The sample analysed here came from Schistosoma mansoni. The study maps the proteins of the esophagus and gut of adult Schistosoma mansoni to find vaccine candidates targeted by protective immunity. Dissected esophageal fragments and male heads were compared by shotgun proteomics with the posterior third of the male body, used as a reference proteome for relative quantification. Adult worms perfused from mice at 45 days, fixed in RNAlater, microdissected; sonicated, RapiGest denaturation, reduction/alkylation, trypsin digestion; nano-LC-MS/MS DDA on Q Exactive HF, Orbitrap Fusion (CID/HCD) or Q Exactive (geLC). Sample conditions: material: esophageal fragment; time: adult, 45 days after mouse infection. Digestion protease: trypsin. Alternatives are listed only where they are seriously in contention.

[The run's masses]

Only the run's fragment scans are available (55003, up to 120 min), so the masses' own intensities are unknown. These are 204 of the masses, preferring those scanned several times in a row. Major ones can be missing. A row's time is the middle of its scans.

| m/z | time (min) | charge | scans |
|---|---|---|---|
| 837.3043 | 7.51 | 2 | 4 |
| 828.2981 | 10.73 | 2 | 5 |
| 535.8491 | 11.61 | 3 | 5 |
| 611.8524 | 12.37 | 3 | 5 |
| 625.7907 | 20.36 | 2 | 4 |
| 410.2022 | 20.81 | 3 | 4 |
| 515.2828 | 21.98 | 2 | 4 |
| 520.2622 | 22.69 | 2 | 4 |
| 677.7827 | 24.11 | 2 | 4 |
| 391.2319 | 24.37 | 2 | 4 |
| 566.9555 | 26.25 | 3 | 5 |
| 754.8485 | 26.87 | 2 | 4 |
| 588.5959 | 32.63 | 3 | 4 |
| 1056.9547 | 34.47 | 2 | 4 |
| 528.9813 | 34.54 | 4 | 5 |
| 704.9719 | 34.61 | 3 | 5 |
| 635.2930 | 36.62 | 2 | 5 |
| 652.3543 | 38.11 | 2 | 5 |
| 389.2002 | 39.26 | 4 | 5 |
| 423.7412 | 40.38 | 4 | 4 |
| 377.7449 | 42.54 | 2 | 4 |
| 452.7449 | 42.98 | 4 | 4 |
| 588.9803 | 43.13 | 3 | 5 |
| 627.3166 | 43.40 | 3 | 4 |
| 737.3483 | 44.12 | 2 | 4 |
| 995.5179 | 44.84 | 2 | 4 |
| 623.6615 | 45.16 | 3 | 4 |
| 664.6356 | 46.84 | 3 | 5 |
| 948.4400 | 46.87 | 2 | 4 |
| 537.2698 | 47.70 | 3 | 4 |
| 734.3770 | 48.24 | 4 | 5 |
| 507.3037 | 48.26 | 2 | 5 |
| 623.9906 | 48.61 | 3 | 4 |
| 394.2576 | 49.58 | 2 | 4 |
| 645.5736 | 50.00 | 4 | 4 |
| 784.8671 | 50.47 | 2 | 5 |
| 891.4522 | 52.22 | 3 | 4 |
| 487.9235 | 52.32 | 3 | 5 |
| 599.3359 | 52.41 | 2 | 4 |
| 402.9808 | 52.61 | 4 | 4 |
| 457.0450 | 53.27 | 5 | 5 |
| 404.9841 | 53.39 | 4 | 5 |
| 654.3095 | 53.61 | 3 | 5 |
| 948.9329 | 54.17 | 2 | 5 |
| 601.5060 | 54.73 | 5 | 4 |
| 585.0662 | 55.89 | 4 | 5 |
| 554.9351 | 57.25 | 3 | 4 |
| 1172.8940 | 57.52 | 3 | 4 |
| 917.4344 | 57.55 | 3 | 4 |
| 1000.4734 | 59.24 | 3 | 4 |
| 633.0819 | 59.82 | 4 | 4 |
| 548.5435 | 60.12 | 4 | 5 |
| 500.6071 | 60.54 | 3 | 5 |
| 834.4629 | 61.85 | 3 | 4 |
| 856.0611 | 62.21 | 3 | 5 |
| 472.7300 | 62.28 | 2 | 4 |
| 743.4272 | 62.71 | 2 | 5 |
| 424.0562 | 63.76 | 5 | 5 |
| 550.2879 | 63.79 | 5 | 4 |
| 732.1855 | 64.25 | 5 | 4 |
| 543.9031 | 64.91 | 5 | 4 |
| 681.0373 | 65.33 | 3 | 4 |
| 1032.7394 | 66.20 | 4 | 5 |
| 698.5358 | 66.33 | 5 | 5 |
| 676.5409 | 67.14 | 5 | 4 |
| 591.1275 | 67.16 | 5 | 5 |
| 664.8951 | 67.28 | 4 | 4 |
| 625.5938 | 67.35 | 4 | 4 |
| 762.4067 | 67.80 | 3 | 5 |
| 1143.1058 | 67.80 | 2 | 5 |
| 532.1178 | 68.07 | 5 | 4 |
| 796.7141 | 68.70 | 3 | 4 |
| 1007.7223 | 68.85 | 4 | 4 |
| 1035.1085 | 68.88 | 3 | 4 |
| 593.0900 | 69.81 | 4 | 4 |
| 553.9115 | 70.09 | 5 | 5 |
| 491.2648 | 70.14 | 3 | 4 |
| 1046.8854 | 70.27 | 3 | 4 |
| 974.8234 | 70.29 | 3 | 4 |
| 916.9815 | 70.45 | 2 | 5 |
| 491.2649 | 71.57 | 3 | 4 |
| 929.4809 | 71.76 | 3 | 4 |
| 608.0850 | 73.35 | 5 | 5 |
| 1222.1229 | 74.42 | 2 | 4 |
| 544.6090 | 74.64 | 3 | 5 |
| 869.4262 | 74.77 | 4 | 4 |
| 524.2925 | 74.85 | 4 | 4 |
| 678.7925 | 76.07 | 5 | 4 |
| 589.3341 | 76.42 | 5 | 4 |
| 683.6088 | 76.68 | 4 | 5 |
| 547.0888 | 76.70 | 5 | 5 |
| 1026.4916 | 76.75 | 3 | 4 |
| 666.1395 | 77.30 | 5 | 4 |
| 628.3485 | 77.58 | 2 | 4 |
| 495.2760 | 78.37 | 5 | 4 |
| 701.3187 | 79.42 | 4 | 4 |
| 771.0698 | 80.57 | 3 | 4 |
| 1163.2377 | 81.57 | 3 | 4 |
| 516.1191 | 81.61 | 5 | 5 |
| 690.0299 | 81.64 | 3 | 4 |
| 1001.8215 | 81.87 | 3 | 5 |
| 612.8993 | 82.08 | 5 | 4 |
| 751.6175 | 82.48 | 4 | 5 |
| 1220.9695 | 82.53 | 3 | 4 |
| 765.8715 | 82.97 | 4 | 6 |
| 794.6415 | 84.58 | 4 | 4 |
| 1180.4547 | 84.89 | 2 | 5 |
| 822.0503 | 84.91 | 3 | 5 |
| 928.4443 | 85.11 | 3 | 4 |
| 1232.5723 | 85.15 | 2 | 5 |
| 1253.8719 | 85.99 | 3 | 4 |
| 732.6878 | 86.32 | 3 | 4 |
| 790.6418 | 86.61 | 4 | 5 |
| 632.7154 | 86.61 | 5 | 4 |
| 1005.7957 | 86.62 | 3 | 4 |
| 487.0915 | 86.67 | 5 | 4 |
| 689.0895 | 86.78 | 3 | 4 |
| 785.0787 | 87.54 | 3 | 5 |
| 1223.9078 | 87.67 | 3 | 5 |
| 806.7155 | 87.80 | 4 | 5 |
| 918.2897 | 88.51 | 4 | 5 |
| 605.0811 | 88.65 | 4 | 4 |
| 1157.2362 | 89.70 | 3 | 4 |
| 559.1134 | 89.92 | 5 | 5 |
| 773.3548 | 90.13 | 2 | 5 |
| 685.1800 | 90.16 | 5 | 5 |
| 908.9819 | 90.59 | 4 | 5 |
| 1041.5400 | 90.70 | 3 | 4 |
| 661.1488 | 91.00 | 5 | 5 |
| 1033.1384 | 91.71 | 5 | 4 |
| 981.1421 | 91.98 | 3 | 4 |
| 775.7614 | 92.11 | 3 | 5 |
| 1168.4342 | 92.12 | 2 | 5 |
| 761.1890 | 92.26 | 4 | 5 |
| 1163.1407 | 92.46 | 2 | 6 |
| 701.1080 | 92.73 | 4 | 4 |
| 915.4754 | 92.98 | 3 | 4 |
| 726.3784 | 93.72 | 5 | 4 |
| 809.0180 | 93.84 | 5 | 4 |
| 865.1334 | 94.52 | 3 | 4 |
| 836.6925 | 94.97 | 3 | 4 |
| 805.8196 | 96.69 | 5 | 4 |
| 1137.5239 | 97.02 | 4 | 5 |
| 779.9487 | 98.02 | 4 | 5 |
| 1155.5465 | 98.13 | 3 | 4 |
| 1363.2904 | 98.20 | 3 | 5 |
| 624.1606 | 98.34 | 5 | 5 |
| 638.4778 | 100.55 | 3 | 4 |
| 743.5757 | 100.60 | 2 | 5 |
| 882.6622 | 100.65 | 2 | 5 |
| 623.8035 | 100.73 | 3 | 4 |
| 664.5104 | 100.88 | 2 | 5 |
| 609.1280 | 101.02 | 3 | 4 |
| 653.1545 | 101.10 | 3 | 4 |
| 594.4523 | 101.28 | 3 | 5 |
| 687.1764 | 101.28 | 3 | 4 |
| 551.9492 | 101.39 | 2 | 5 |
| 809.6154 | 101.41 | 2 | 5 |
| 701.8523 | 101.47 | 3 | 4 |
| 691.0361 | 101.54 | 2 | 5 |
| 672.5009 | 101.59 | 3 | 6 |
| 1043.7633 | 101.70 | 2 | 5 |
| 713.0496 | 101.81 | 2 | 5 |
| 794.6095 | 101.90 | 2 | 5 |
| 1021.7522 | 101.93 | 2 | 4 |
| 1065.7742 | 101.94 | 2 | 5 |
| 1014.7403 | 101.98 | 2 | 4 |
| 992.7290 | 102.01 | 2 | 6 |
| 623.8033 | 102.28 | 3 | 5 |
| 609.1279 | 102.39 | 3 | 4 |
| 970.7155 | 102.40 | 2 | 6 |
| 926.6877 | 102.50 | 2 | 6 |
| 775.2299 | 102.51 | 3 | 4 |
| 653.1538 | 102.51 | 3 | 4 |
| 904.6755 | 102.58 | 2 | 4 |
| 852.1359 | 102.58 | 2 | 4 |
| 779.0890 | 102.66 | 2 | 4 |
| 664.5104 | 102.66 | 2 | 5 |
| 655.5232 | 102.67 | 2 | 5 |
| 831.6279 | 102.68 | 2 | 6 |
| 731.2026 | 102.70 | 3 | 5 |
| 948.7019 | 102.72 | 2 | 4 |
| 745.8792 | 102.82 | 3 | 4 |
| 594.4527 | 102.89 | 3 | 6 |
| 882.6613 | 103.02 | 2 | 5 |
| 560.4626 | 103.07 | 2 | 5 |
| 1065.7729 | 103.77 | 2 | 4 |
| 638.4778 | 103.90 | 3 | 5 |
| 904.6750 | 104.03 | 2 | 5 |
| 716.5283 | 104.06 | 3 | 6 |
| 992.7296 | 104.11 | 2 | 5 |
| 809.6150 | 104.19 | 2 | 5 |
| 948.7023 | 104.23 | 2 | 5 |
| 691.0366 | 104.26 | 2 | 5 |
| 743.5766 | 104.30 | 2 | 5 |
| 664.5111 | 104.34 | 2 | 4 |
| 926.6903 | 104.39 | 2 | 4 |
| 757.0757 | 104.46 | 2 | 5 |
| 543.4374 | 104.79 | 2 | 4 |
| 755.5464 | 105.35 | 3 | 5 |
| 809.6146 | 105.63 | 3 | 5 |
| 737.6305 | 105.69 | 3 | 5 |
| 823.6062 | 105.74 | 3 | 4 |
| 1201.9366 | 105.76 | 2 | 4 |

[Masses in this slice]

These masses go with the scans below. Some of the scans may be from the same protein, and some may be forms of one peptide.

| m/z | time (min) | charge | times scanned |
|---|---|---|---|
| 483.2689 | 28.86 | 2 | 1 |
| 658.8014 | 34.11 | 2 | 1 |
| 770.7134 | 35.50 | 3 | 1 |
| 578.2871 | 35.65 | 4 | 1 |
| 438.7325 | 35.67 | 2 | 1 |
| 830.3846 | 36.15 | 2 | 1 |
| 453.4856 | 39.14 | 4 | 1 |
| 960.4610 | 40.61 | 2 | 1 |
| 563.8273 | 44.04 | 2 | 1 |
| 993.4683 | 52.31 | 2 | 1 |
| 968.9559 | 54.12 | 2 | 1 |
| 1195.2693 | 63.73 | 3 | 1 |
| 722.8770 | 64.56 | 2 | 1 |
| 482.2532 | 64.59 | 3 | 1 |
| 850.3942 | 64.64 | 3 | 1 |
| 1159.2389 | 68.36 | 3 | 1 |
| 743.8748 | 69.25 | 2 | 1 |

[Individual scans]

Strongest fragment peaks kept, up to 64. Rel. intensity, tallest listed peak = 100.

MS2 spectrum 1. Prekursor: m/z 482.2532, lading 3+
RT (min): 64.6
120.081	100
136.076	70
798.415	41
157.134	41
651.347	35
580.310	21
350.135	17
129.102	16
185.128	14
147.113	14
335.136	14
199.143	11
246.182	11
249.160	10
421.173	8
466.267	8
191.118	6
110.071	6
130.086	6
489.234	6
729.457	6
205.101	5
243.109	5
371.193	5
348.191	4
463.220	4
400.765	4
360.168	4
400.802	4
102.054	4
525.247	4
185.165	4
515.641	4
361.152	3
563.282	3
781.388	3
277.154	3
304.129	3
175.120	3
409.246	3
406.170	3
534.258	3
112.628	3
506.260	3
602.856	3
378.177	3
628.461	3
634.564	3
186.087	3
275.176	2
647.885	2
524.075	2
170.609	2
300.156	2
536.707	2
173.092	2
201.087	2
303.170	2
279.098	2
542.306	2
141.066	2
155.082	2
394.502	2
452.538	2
Top candidate: AIADYLFANGYVK
Confidence in the match: 99%
Fragment annotation: y1 147.11, y2 246.18, y3 409.25, y4 466.27, y5 580.31, y6 651.35, y7 798.42, b2 185.13, b4 371.19, b5 534.26, y1-H2O 129.10, y1-NH3 130.09, y5-NH3 563.28, y7-NH3 781.39, a2 157.13, a5 506.26, internal-AN 186.09, internal-ANG 243.11, internal-YL-CO 249.16, internal-YL 277.15, internal-DY 279.10, internal-IAD 300.16, internal-NGY 335.14, internal-ADY 350.14, internal-ANGY 406.17, internal-IADY 463.22, imm(F) 120.08, imm(Y) 136.08

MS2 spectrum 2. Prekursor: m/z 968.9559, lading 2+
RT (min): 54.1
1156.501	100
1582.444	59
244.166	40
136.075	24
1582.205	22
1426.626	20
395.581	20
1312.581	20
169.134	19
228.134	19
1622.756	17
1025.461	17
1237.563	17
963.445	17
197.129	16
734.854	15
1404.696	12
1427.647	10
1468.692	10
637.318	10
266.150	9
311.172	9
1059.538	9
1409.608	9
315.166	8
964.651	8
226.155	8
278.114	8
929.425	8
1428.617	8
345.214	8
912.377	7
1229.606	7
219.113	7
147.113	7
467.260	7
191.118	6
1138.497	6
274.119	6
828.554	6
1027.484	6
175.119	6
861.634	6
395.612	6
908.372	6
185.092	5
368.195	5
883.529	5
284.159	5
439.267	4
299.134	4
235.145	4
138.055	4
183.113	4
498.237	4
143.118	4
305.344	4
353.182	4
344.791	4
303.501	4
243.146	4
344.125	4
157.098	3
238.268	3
Top candidate: INSPVNGVMLC(+57.02)DYETPK
Confidence in the match: 90%
Fragment annotation: y1 147.11, y2 244.17, y3 345.21, y5 637.32, y7 912.38, y8 1025.46, y9 1156.50, y11 1312.58, y12 1426.63, y14 1622.76, b2 228.13, b3 315.17, y2-H2O 226.16, y9-H2O 1138.50, y10-H2O 1237.56, y12-NH3 1409.61, internal-GV 157.10, internal-PV-CO 169.13, internal-SP 185.09, internal-PV 197.13, internal-SPV-H2O 266.15, internal-SPV 284.16, internal-NSP 299.13, internal-PVN 311.17, internal-PVNG 368.20, internal-PVNGV 467.26, imm(Y) 136.08

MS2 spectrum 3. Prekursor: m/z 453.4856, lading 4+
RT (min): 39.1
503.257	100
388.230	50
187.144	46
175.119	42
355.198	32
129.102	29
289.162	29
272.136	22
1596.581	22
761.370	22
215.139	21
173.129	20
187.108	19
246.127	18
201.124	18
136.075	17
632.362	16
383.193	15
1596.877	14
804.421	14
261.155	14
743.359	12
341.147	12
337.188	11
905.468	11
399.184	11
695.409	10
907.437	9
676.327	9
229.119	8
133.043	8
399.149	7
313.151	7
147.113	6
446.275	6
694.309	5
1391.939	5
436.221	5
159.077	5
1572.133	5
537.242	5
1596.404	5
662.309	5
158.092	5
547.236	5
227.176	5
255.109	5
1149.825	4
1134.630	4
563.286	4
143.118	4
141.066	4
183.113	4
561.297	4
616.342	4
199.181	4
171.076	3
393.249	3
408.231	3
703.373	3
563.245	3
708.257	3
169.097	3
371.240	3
Top candidate: TLNAHSHFVTSLDVNR
Confidence in the match: 99%
Fragment annotation: y1 175.12, y2 289.16, y3 388.23, y4 503.26, y5 616.34, y6 703.37, y7 804.42, b2 215.14, b7 761.37, y1-NH3 158.09, y2-NH3 272.14, b4-NH3 383.19, b7-H2O 743.36, a2 187.14, internal-VT-CO 173.13, internal-VT-H2O 183.11, internal-VT 201.12, internal-LD 229.12

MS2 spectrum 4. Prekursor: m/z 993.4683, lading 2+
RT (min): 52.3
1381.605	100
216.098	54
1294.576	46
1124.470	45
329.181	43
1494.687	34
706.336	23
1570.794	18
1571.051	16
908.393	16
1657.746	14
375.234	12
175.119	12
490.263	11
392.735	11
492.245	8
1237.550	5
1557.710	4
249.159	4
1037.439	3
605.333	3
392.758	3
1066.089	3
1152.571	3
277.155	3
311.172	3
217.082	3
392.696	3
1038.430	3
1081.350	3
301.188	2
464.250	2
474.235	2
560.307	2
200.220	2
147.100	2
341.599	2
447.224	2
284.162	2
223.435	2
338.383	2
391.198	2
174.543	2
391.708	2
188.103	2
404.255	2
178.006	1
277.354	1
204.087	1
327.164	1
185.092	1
Top candidate: TNLYISGLSESDTDDTVR
Confidence in the match: 99%
Fragment annotation: y1 175.12, y3 375.23, y4 490.26, y6 706.34, y8 908.39, y9 1037.44, y10 1124.47, y11 1237.55, y12 1294.58, y13 1381.61, y14 1494.69, y15 1657.75, b2 216.10, b3 329.18, b4 492.25, b5 605.33, b3-H2O 311.17, b4-H2O 474.24, a2 188.10, a3 301.19, a4 464.25, internal-SE 217.08, internal-LY-CO 249.16, internal-LY 277.16, internal-NLY 391.20

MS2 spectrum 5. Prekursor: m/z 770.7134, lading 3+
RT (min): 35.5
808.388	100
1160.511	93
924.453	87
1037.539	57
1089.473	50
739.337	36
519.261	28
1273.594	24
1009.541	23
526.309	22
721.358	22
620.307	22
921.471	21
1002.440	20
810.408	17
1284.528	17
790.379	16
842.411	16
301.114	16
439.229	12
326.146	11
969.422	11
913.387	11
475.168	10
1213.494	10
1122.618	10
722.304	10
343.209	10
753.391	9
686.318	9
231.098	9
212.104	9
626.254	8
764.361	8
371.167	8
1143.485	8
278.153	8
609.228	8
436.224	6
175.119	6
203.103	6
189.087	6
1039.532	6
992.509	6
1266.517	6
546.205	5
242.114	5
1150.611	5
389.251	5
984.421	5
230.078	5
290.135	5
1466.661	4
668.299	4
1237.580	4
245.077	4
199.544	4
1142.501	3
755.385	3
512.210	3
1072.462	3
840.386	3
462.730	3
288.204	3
Top candidate: SVRPSPEGNLLASC(+57.02)SNDHTIR
Confidence in the match: 99%
Fragment annotation: y1 175.12, y2 288.20, y3 389.25, y4 526.31, y6 755.39, y7 842.41, y8 1002.44, y9 1089.47, y10 1160.51, y11 1273.59, b3 343.21, b7 753.39, b8 810.41, b9 924.45, b9 2+ 462.73, b10 1037.54, b11 1150.61, y10-H2O 1142.50, y10-NH3 1143.49, a10 1009.54, internal-ND 230.08, internal-EGN 301.11

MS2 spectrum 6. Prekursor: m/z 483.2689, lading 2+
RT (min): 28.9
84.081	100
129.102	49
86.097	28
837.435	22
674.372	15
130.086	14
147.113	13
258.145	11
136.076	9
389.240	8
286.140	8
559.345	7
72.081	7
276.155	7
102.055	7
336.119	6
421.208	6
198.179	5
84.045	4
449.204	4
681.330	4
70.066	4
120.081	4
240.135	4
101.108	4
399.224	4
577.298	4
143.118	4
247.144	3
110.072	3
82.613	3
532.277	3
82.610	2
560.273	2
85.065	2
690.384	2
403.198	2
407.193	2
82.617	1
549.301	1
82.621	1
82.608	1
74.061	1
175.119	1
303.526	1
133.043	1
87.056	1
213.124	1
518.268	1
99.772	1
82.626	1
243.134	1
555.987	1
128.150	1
Top candidate: KYDGLLEK
Confidence in the match: 99%
Fragment annotation: y1 147.11, y2 276.16, y3 389.24, y5 559.35, y6 674.37, y7 837.44, b3 407.19, b5 577.30, b6 690.38, y1-H2O 129.10, y1-NH3 130.09, y2-H2O 258.15, b5-NH3 560.27, a1 101.11, a5 549.30, internal-DGL 286.14, internal-YDG 336.12, internal-DGLL 399.22, internal-YDGL 449.20, imm(E-H2O) 84.05, imm(K-NH3) 84.08, imm(L/I) 86.10, imm(E) 102.06, imm(Y) 136.08

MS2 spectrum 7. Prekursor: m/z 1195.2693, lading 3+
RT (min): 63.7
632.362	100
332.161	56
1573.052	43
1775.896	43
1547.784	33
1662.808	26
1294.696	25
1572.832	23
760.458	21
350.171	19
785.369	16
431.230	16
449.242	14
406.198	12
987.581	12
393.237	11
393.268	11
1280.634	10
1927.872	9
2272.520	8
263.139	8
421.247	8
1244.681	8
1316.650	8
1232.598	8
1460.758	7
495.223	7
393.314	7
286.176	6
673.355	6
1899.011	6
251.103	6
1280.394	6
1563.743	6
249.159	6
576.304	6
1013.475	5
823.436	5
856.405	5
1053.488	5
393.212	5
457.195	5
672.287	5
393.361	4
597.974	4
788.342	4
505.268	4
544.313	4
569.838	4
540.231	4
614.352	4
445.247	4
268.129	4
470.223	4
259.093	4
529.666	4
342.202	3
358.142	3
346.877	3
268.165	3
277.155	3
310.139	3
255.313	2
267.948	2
Top candidate: YSVVYIEVAPTEETNILDSTDQENLKPSTISK
Confidence in the match: 90%
Fragment annotation: y6 632.36, y7 760.46, y9 987.58, y11 1244.68, y13 1460.76, y14 1547.78, y15 1662.81, y16 1775.90, y23 2+ 1280.63, b2 251.10, b3 350.17, b4 449.24, y6-H2O 614.35, b3-H2O 332.16, b4-H2O 431.23, b14-H2O 1563.74, a4 421.25, internal-YI-CO 249.16, internal-EE 259.09, internal-VY 263.14, internal-VAP 268.17, internal-YI 277.16, internal-SVV 286.18, internal-IEV 342.20, internal-YIE 406.20, internal-PTEE 457.20, internal-VYIE 505.27, internal-PTEETN 672.29

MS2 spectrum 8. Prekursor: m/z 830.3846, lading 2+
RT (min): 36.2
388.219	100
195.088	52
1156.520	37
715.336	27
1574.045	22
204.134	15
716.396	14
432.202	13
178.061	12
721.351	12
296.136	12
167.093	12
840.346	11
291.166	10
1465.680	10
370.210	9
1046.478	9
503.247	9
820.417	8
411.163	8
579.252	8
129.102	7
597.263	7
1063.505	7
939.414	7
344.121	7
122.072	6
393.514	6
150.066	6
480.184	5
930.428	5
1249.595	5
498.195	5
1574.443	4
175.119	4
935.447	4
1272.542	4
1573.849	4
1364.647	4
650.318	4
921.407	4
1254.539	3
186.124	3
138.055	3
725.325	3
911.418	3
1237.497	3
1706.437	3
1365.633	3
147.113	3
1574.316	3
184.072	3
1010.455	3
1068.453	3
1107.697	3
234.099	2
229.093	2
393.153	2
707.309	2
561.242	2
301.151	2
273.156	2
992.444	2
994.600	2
Top candidate: GHTDSVQDVAFDPSGK
Confidence in the match: 99%
Fragment annotation: y1 147.11, y2 204.13, y3 291.17, y4 388.22, y5 503.25, y6 650.32, y7 721.35, y8 820.42, y9 935.45, y10 1063.51, y12 1249.60, y14 1465.68, b2 195.09, b3 296.14, b4 411.16, b5 498.20, b6 597.26, b7 725.33, b8 840.35, b9 939.41, b10 1010.46, b12 1272.54, y1-H2O 129.10, y2-H2O 186.12, y3-H2O 273.16, y4-H2O 370.21, y10-NH3 1046.48, b4-H2O 393.15, b5-H2O 480.18, b6-H2O 579.25, b7-H2O 707.31, b9-H2O 921.41, b10-H2O 992.44, b12-H2O 1254.54, a2 167.09, a9 911.42

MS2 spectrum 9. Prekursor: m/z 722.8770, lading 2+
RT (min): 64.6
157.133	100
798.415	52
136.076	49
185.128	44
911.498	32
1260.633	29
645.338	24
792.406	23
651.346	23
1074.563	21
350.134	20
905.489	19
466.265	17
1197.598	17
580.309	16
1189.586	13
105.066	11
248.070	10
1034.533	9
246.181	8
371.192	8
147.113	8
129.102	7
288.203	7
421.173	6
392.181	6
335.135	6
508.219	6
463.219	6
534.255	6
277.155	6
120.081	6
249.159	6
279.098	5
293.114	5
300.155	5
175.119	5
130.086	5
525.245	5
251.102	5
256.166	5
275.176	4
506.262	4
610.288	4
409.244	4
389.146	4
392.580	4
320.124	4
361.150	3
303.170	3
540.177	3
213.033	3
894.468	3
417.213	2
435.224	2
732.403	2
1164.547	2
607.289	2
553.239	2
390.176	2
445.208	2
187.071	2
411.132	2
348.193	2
The same neutral mass as scan 1, in a different charge state and at about the same time. Recurring here: that scan's b5, y1, y2, y3, y4, y5, y6 and y7.
Top candidate: AIADYLFANGYVK
Confidence in the match: 99%
Fragment annotation: y1 147.11, y2 246.18, y3 409.24, y4 466.27, y5 580.31, y6 651.35, y7 798.42, y8 911.50, y9 1074.56, y10 1189.59, y11 1260.63, b2 185.13, b3 256.17, b4 371.19, b5 534.26, y1-H2O 129.10, y1-NH3 130.09, y8-NH3 894.47, a2 157.13, a5 506.26, internal-AD 187.07, internal-YL-CO 249.16, internal-DY-CO 251.10, internal-YL 277.16, internal-DY 279.10, internal-IAD 300.16, internal-NGY 335.14, internal-ADY 350.13, internal-FANG 390.18, internal-DYL 392.18, internal-IADY 463.22, imm(F) 120.08, imm(Y) 136.08

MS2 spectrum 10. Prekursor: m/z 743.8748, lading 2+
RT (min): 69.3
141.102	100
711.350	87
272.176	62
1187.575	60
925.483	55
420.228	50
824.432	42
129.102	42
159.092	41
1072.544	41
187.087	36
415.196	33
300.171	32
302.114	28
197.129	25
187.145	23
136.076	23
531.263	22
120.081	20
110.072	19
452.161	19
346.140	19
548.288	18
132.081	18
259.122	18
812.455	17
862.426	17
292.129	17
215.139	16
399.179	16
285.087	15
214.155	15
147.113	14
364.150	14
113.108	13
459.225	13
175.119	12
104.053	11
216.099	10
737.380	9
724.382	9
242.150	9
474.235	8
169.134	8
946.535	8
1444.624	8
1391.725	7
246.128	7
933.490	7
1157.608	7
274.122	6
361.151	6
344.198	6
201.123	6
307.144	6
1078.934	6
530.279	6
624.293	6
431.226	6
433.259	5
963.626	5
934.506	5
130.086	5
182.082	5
Top candidate: LWDFTIYQC(+57.02)IK
Confidence in the match: 99%
Fragment annotation: y1 147.11, y3 420.23, y4 548.29, y5 711.35, y6 824.43, y7 925.48, y8 1072.54, y9 1187.58, b2 300.17, b3 415.20, y1-H2O 129.10, y1-NH3 130.09, y4-H2O 530.28, y4-NH3 531.26, a2 272.18, internal-TI-CO 187.15, internal-TI-H2O 197.13, internal-TI 215.14, internal-C(+57.02)I-CO 246.13, internal-C(+57.02)I 274.12, internal-YQ 292.13, internal-WD 302.11, internal-DFT-H2O 346.14, internal-DFT 364.15, internal-YQC(+57.02) 452.16, imm(F) 120.08, imm(Y) 136.08, imm(W) 159.09

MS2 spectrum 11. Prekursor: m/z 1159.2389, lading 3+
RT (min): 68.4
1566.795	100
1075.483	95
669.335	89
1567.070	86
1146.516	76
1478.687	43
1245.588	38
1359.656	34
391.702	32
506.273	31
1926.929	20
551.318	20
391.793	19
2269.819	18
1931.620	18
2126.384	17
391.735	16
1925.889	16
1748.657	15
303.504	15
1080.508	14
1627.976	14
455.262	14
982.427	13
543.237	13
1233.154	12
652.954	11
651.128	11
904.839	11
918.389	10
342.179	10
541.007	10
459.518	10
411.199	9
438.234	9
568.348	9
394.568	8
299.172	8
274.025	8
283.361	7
Top candidate: ANLVGIPQGQMPSGAQPNQGTAIVAGYADYPFSR
Confidence in the match: 90%
Fragment annotation: y4 506.27, y5 669.34, y9 1075.48, y10 1146.52, y11 1245.59, y18 1926.93, b3 299.17, b5 455.26, b6 568.35, b5-NH3 438.23, b6-NH3 551.32, internal-PQGQ 411.20

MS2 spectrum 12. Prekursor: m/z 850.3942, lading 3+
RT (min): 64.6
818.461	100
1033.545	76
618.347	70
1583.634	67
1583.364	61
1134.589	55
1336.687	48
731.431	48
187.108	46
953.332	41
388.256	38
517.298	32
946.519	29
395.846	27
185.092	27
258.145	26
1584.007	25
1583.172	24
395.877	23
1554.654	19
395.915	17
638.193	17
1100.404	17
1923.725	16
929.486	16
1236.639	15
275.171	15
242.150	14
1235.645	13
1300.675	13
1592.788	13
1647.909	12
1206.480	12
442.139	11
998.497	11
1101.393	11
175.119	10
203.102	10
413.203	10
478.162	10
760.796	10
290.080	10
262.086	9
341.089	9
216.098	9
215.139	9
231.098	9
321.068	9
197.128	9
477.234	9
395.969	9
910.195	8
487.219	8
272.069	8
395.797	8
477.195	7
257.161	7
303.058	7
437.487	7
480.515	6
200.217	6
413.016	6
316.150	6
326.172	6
Top candidate: SVEC(+57.02)C(+57.02)TTDFITTTSQSITELQK
Confidence in the match: 99%
Fragment annotation: y2 275.17, y3 388.26, y4 517.30, y5 618.35, y6 731.43, y7 818.46, y8 946.52, y9 1033.55, y10 1134.59, y11 1235.65, y12 1336.69, b2 187.11, b3 316.15, b8 953.33, b9 1100.40, y2-H2O 257.16, y2-NH3 258.15, y8-NH3 929.49, internal-TT-H2O 185.09, internal-IT-H2O 197.13, internal-TT 203.10, internal-IT 215.14, internal-SQ 216.10, internal-TE 231.10, internal-LQ 242.15, internal-C(+57.02)T 262.09, internal-EC(+57.02)-H2O 272.07, internal-EC(+57.02) 290.08, internal-C(+57.02)C(+57.02) 321.07, internal-TDFI 477.23, internal-C(+57.02)TTD 478.16, y11 iso1 1236.64

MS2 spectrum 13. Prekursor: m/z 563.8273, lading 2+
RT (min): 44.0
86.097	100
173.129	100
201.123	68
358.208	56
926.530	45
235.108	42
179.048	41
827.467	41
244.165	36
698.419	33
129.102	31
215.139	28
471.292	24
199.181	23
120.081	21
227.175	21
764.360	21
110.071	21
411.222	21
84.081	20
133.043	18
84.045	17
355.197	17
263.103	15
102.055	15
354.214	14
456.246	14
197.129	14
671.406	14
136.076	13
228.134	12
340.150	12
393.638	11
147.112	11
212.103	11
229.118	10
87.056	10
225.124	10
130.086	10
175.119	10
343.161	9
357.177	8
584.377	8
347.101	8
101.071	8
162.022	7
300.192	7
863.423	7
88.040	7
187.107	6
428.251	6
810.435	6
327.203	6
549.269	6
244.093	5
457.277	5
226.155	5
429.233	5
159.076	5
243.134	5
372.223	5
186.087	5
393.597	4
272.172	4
Top candidate: SLVENIVQPK
Confidence in the match: 99%
Fragment annotation: y1 147.11, y2 244.17, y3 372.22, y4 471.29, y5 584.38, y6 698.42, y7 827.47, y8 926.53, b2 201.12, b3 300.19, b4 429.23, y1-H2O 129.10, y1-NH3 130.09, y2-H2O 226.16, y3-H2O 354.21, y3-NH3 355.20, y7-NH3 810.44, b4-H2O 411.22, a2 173.13, internal-NI 228.13, internal-VE 229.12, internal-EN 244.09, internal-NIV 327.20, internal-VEN 343.16, internal-ENI 357.18, internal-LVEN 456.25, imm(E-H2O) 84.05, imm(K-NH3) 84.08, imm(L/I) 86.10, imm(N) 87.06, imm(Q) 101.07, imm(E) 102.06

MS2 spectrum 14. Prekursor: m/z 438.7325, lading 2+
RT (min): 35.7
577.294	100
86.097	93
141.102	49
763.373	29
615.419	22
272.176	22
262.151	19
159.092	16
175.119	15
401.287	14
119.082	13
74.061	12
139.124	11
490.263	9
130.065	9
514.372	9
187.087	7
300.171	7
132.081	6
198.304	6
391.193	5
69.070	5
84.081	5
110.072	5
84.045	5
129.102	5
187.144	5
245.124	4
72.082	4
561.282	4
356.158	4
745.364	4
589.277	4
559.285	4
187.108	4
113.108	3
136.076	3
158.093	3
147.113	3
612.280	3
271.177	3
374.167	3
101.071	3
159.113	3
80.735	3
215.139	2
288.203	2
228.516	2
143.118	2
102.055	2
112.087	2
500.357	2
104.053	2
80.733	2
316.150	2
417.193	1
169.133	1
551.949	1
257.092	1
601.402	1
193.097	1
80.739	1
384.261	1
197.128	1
Top candidate: IWSVESR
Confidence in the match: 99%
Fragment annotation: y1 175.12, y2 262.15, y3 391.19, y4 490.26, y5 577.29, y6 763.37, b2 300.17, y1-NH3 158.09, y2-NH3 245.12, y3-NH3 374.17, y5-H2O 559.29, y6-H2O 745.36, a2 272.18, internal-SV-CO 159.11, internal-SV 187.11, internal-SVE 316.15, imm(V) 72.08, imm(E-H2O) 84.05, imm(L/I) 86.10, imm(E) 102.06, imm(R-NH3) 112.09, imm(W) 159.09

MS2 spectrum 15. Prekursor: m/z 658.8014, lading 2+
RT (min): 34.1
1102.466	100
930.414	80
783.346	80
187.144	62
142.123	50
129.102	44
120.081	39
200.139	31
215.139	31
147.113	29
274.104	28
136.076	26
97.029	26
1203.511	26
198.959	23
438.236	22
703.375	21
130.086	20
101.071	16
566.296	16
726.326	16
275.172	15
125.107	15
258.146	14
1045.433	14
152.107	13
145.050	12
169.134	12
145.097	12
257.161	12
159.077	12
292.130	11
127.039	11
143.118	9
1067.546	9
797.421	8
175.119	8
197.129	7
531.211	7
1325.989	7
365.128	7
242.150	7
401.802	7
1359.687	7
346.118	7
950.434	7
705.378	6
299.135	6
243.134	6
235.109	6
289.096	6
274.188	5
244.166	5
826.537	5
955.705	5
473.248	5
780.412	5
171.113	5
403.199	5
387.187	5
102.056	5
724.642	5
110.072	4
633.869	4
Top candidate: LTGDFGC(+57.02)QYQK
Confidence in the match: 99%
Fragment annotation: y1 147.11, y2 275.17, y3 438.24, y4 566.30, y5 726.33, y6 783.35, y7 930.41, y8 1045.43, y9 1102.47, y10 1203.51, b2 215.14, b4 387.19, y1-H2O 129.10, y1-NH3 130.09, y2-H2O 257.16, y2-NH3 258.15, b2-H2O 197.13, a2 187.14, a3 244.17, internal-TG 159.08, internal-TGD 274.10, internal-C(+57.02)Q 289.10, internal-QY 292.13, internal-GC(+57.02)Q 346.12, internal-FGC(+57.02) 365.13, imm(Q) 101.07, imm(F) 120.08, imm(Y) 136.08

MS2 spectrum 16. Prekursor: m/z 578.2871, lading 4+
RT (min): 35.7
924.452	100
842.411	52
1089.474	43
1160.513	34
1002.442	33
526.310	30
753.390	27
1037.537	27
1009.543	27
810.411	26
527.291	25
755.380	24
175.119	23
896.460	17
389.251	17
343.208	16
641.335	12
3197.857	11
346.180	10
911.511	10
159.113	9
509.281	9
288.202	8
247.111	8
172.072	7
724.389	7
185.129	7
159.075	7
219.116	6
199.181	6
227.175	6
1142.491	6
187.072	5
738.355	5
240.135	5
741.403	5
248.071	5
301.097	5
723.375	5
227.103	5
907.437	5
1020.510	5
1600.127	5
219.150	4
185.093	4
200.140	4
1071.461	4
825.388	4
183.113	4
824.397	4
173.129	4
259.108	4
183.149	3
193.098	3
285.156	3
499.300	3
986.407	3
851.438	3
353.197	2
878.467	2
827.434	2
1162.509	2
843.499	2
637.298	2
The same neutral mass as scan 5, in a different charge state and at about the same time. Recurring here: scan 5's y2, y3, y4, y6, y7, y8, y9 and y10.
Top candidate: SVRPSPEGNLLASC(+57.02)SNDHTIR
Confidence in the match: 99%
Fragment annotation: y1 175.12, y2 288.20, y3 389.25, y4 526.31, y5 641.34, y6 755.38, y7 842.41, y8 1002.44, y9 1089.47, y10 1160.51, y11 2+ 637.30, b3 343.21, b5 527.29, b7 753.39, b8 810.41, b9 924.45, b10 1037.54, y6-NH3 738.36, y7-H2O 824.40, y7-NH3 825.39, y9-H2O 1071.46, y10-H2O 1142.49, b5-H2O 509.28, b10-NH3 1020.51, a2 159.11, a5 499.30, a9 896.46, a10 1009.54, internal-AS 159.08, internal-GN 172.07, internal-PS 185.09, internal-LA 185.13, internal-EG 187.07, internal-LL-CO 199.18, internal-PE 227.10, internal-LL 227.18, internal-SC(+57.02) 248.07, internal-GNL 285.16

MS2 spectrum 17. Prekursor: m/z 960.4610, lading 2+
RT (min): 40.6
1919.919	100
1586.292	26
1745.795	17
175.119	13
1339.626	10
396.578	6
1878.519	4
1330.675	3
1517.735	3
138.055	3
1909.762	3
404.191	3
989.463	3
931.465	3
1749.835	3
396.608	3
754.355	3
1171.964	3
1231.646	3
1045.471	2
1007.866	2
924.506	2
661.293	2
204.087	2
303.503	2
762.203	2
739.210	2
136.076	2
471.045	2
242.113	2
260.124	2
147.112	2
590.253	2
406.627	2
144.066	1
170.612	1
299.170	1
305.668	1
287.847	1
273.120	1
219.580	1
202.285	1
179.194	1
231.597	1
Top candidate: ALNAFREESQLAGENDR
Confidence in the match: 90%
Fragment annotation: y1 175.12, y3 404.19, y5 590.25, y6 661.29, y9 989.46, b3 299.17, b8 931.47, b12 1330.68, b16 1745.80, y2-NH3 273.12, p 1919.92

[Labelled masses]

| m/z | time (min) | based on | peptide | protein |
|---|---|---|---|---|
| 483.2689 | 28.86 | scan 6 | KYDGLLEK | Smp_129340 |
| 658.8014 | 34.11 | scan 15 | LTGDFGC(+57.02)QYQK | Desmoplakin SH3 domain-containing protein (A0A5K4F4W9) |
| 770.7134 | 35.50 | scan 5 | SVRPSPEGNLLASC(+57.02)SNDHTIR | Smp_129340 |
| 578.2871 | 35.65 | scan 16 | SVRPSPEGNLLASC(+57.02)SNDHTIR | Smp_129340 |
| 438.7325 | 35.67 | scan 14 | IWSVESR | Smp_129340 |
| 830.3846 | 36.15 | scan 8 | GHTDSVQDVAFDPSGK | Smp_129340 |
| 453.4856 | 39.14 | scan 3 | TLNAHSHFVTSLDVNR | Smp_129340 |
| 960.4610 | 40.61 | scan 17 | ALNAFREESQLAGENDR | Smp_129340 |
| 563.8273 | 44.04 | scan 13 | SLVENIVQPK | Putative single-stranded DNA-binding protein mssp-1 (A0A3Q0KIB7) |
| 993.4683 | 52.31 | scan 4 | TNLYISGLSESDTDDTVR | Putative single-stranded DNA-binding protein mssp-1 (A0A3Q0KIB7) |
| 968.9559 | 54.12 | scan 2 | INSPVNGVMLC(+57.02)DYETPK | Desmoplakin SH3 domain-containing protein (A0A5K4F4W9) |
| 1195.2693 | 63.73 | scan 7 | YSVVYIEVAPTEETNILDSTDQENLKPSTISK | Desmoplakin SH3 domain-containing protein (A0A5K4F4W9) |
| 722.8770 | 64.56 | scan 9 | AIADYLFANGYVK | Smp_129340 |
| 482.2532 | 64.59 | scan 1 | AIADYLFANGYVK | Smp_129340 |
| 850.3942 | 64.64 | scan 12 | SVEC(+57.02)C(+57.02)TTDFITTTSQSITELQK | Desmoplakin SH3 domain-containing protein (A0A5K4F4W9) |
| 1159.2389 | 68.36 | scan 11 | ANLVGIPQGQMPSGAQPNQGTAIVAGYADYPFSR | Putative single-stranded DNA-binding protein mssp-1 (A0A3Q0KIB7) |
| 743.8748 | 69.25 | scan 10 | LWDFTIYQC(+57.02)IK | Smp_129340 |

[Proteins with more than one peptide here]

- Scans 1, 3, 5, 6, 8, 9, 10, 14, 16 and 17: 8 peptides of Lissencephaly-1 homolog (Smp_129340, C4Q0P6). These scans cover residues 14-51, 162-177, 190-200, 253-280 and 382-397 of its 417 residues.
- Scans 2, 7, 12 and 15: 4 peptides of Desmoplakin SH3 domain-containing protein (A0A5K4F4W9). These scans cover residues 216-232, 748-779, 841-862 and 956-966 of its 1120 residues.
- Scans 4, 11 and 13: 3 peptides of Putative single-stranded DNA-binding protein mssp-1 (A0A3Q0KIB7). These scans cover residues 204-231 and 502-535 of its 949 residues.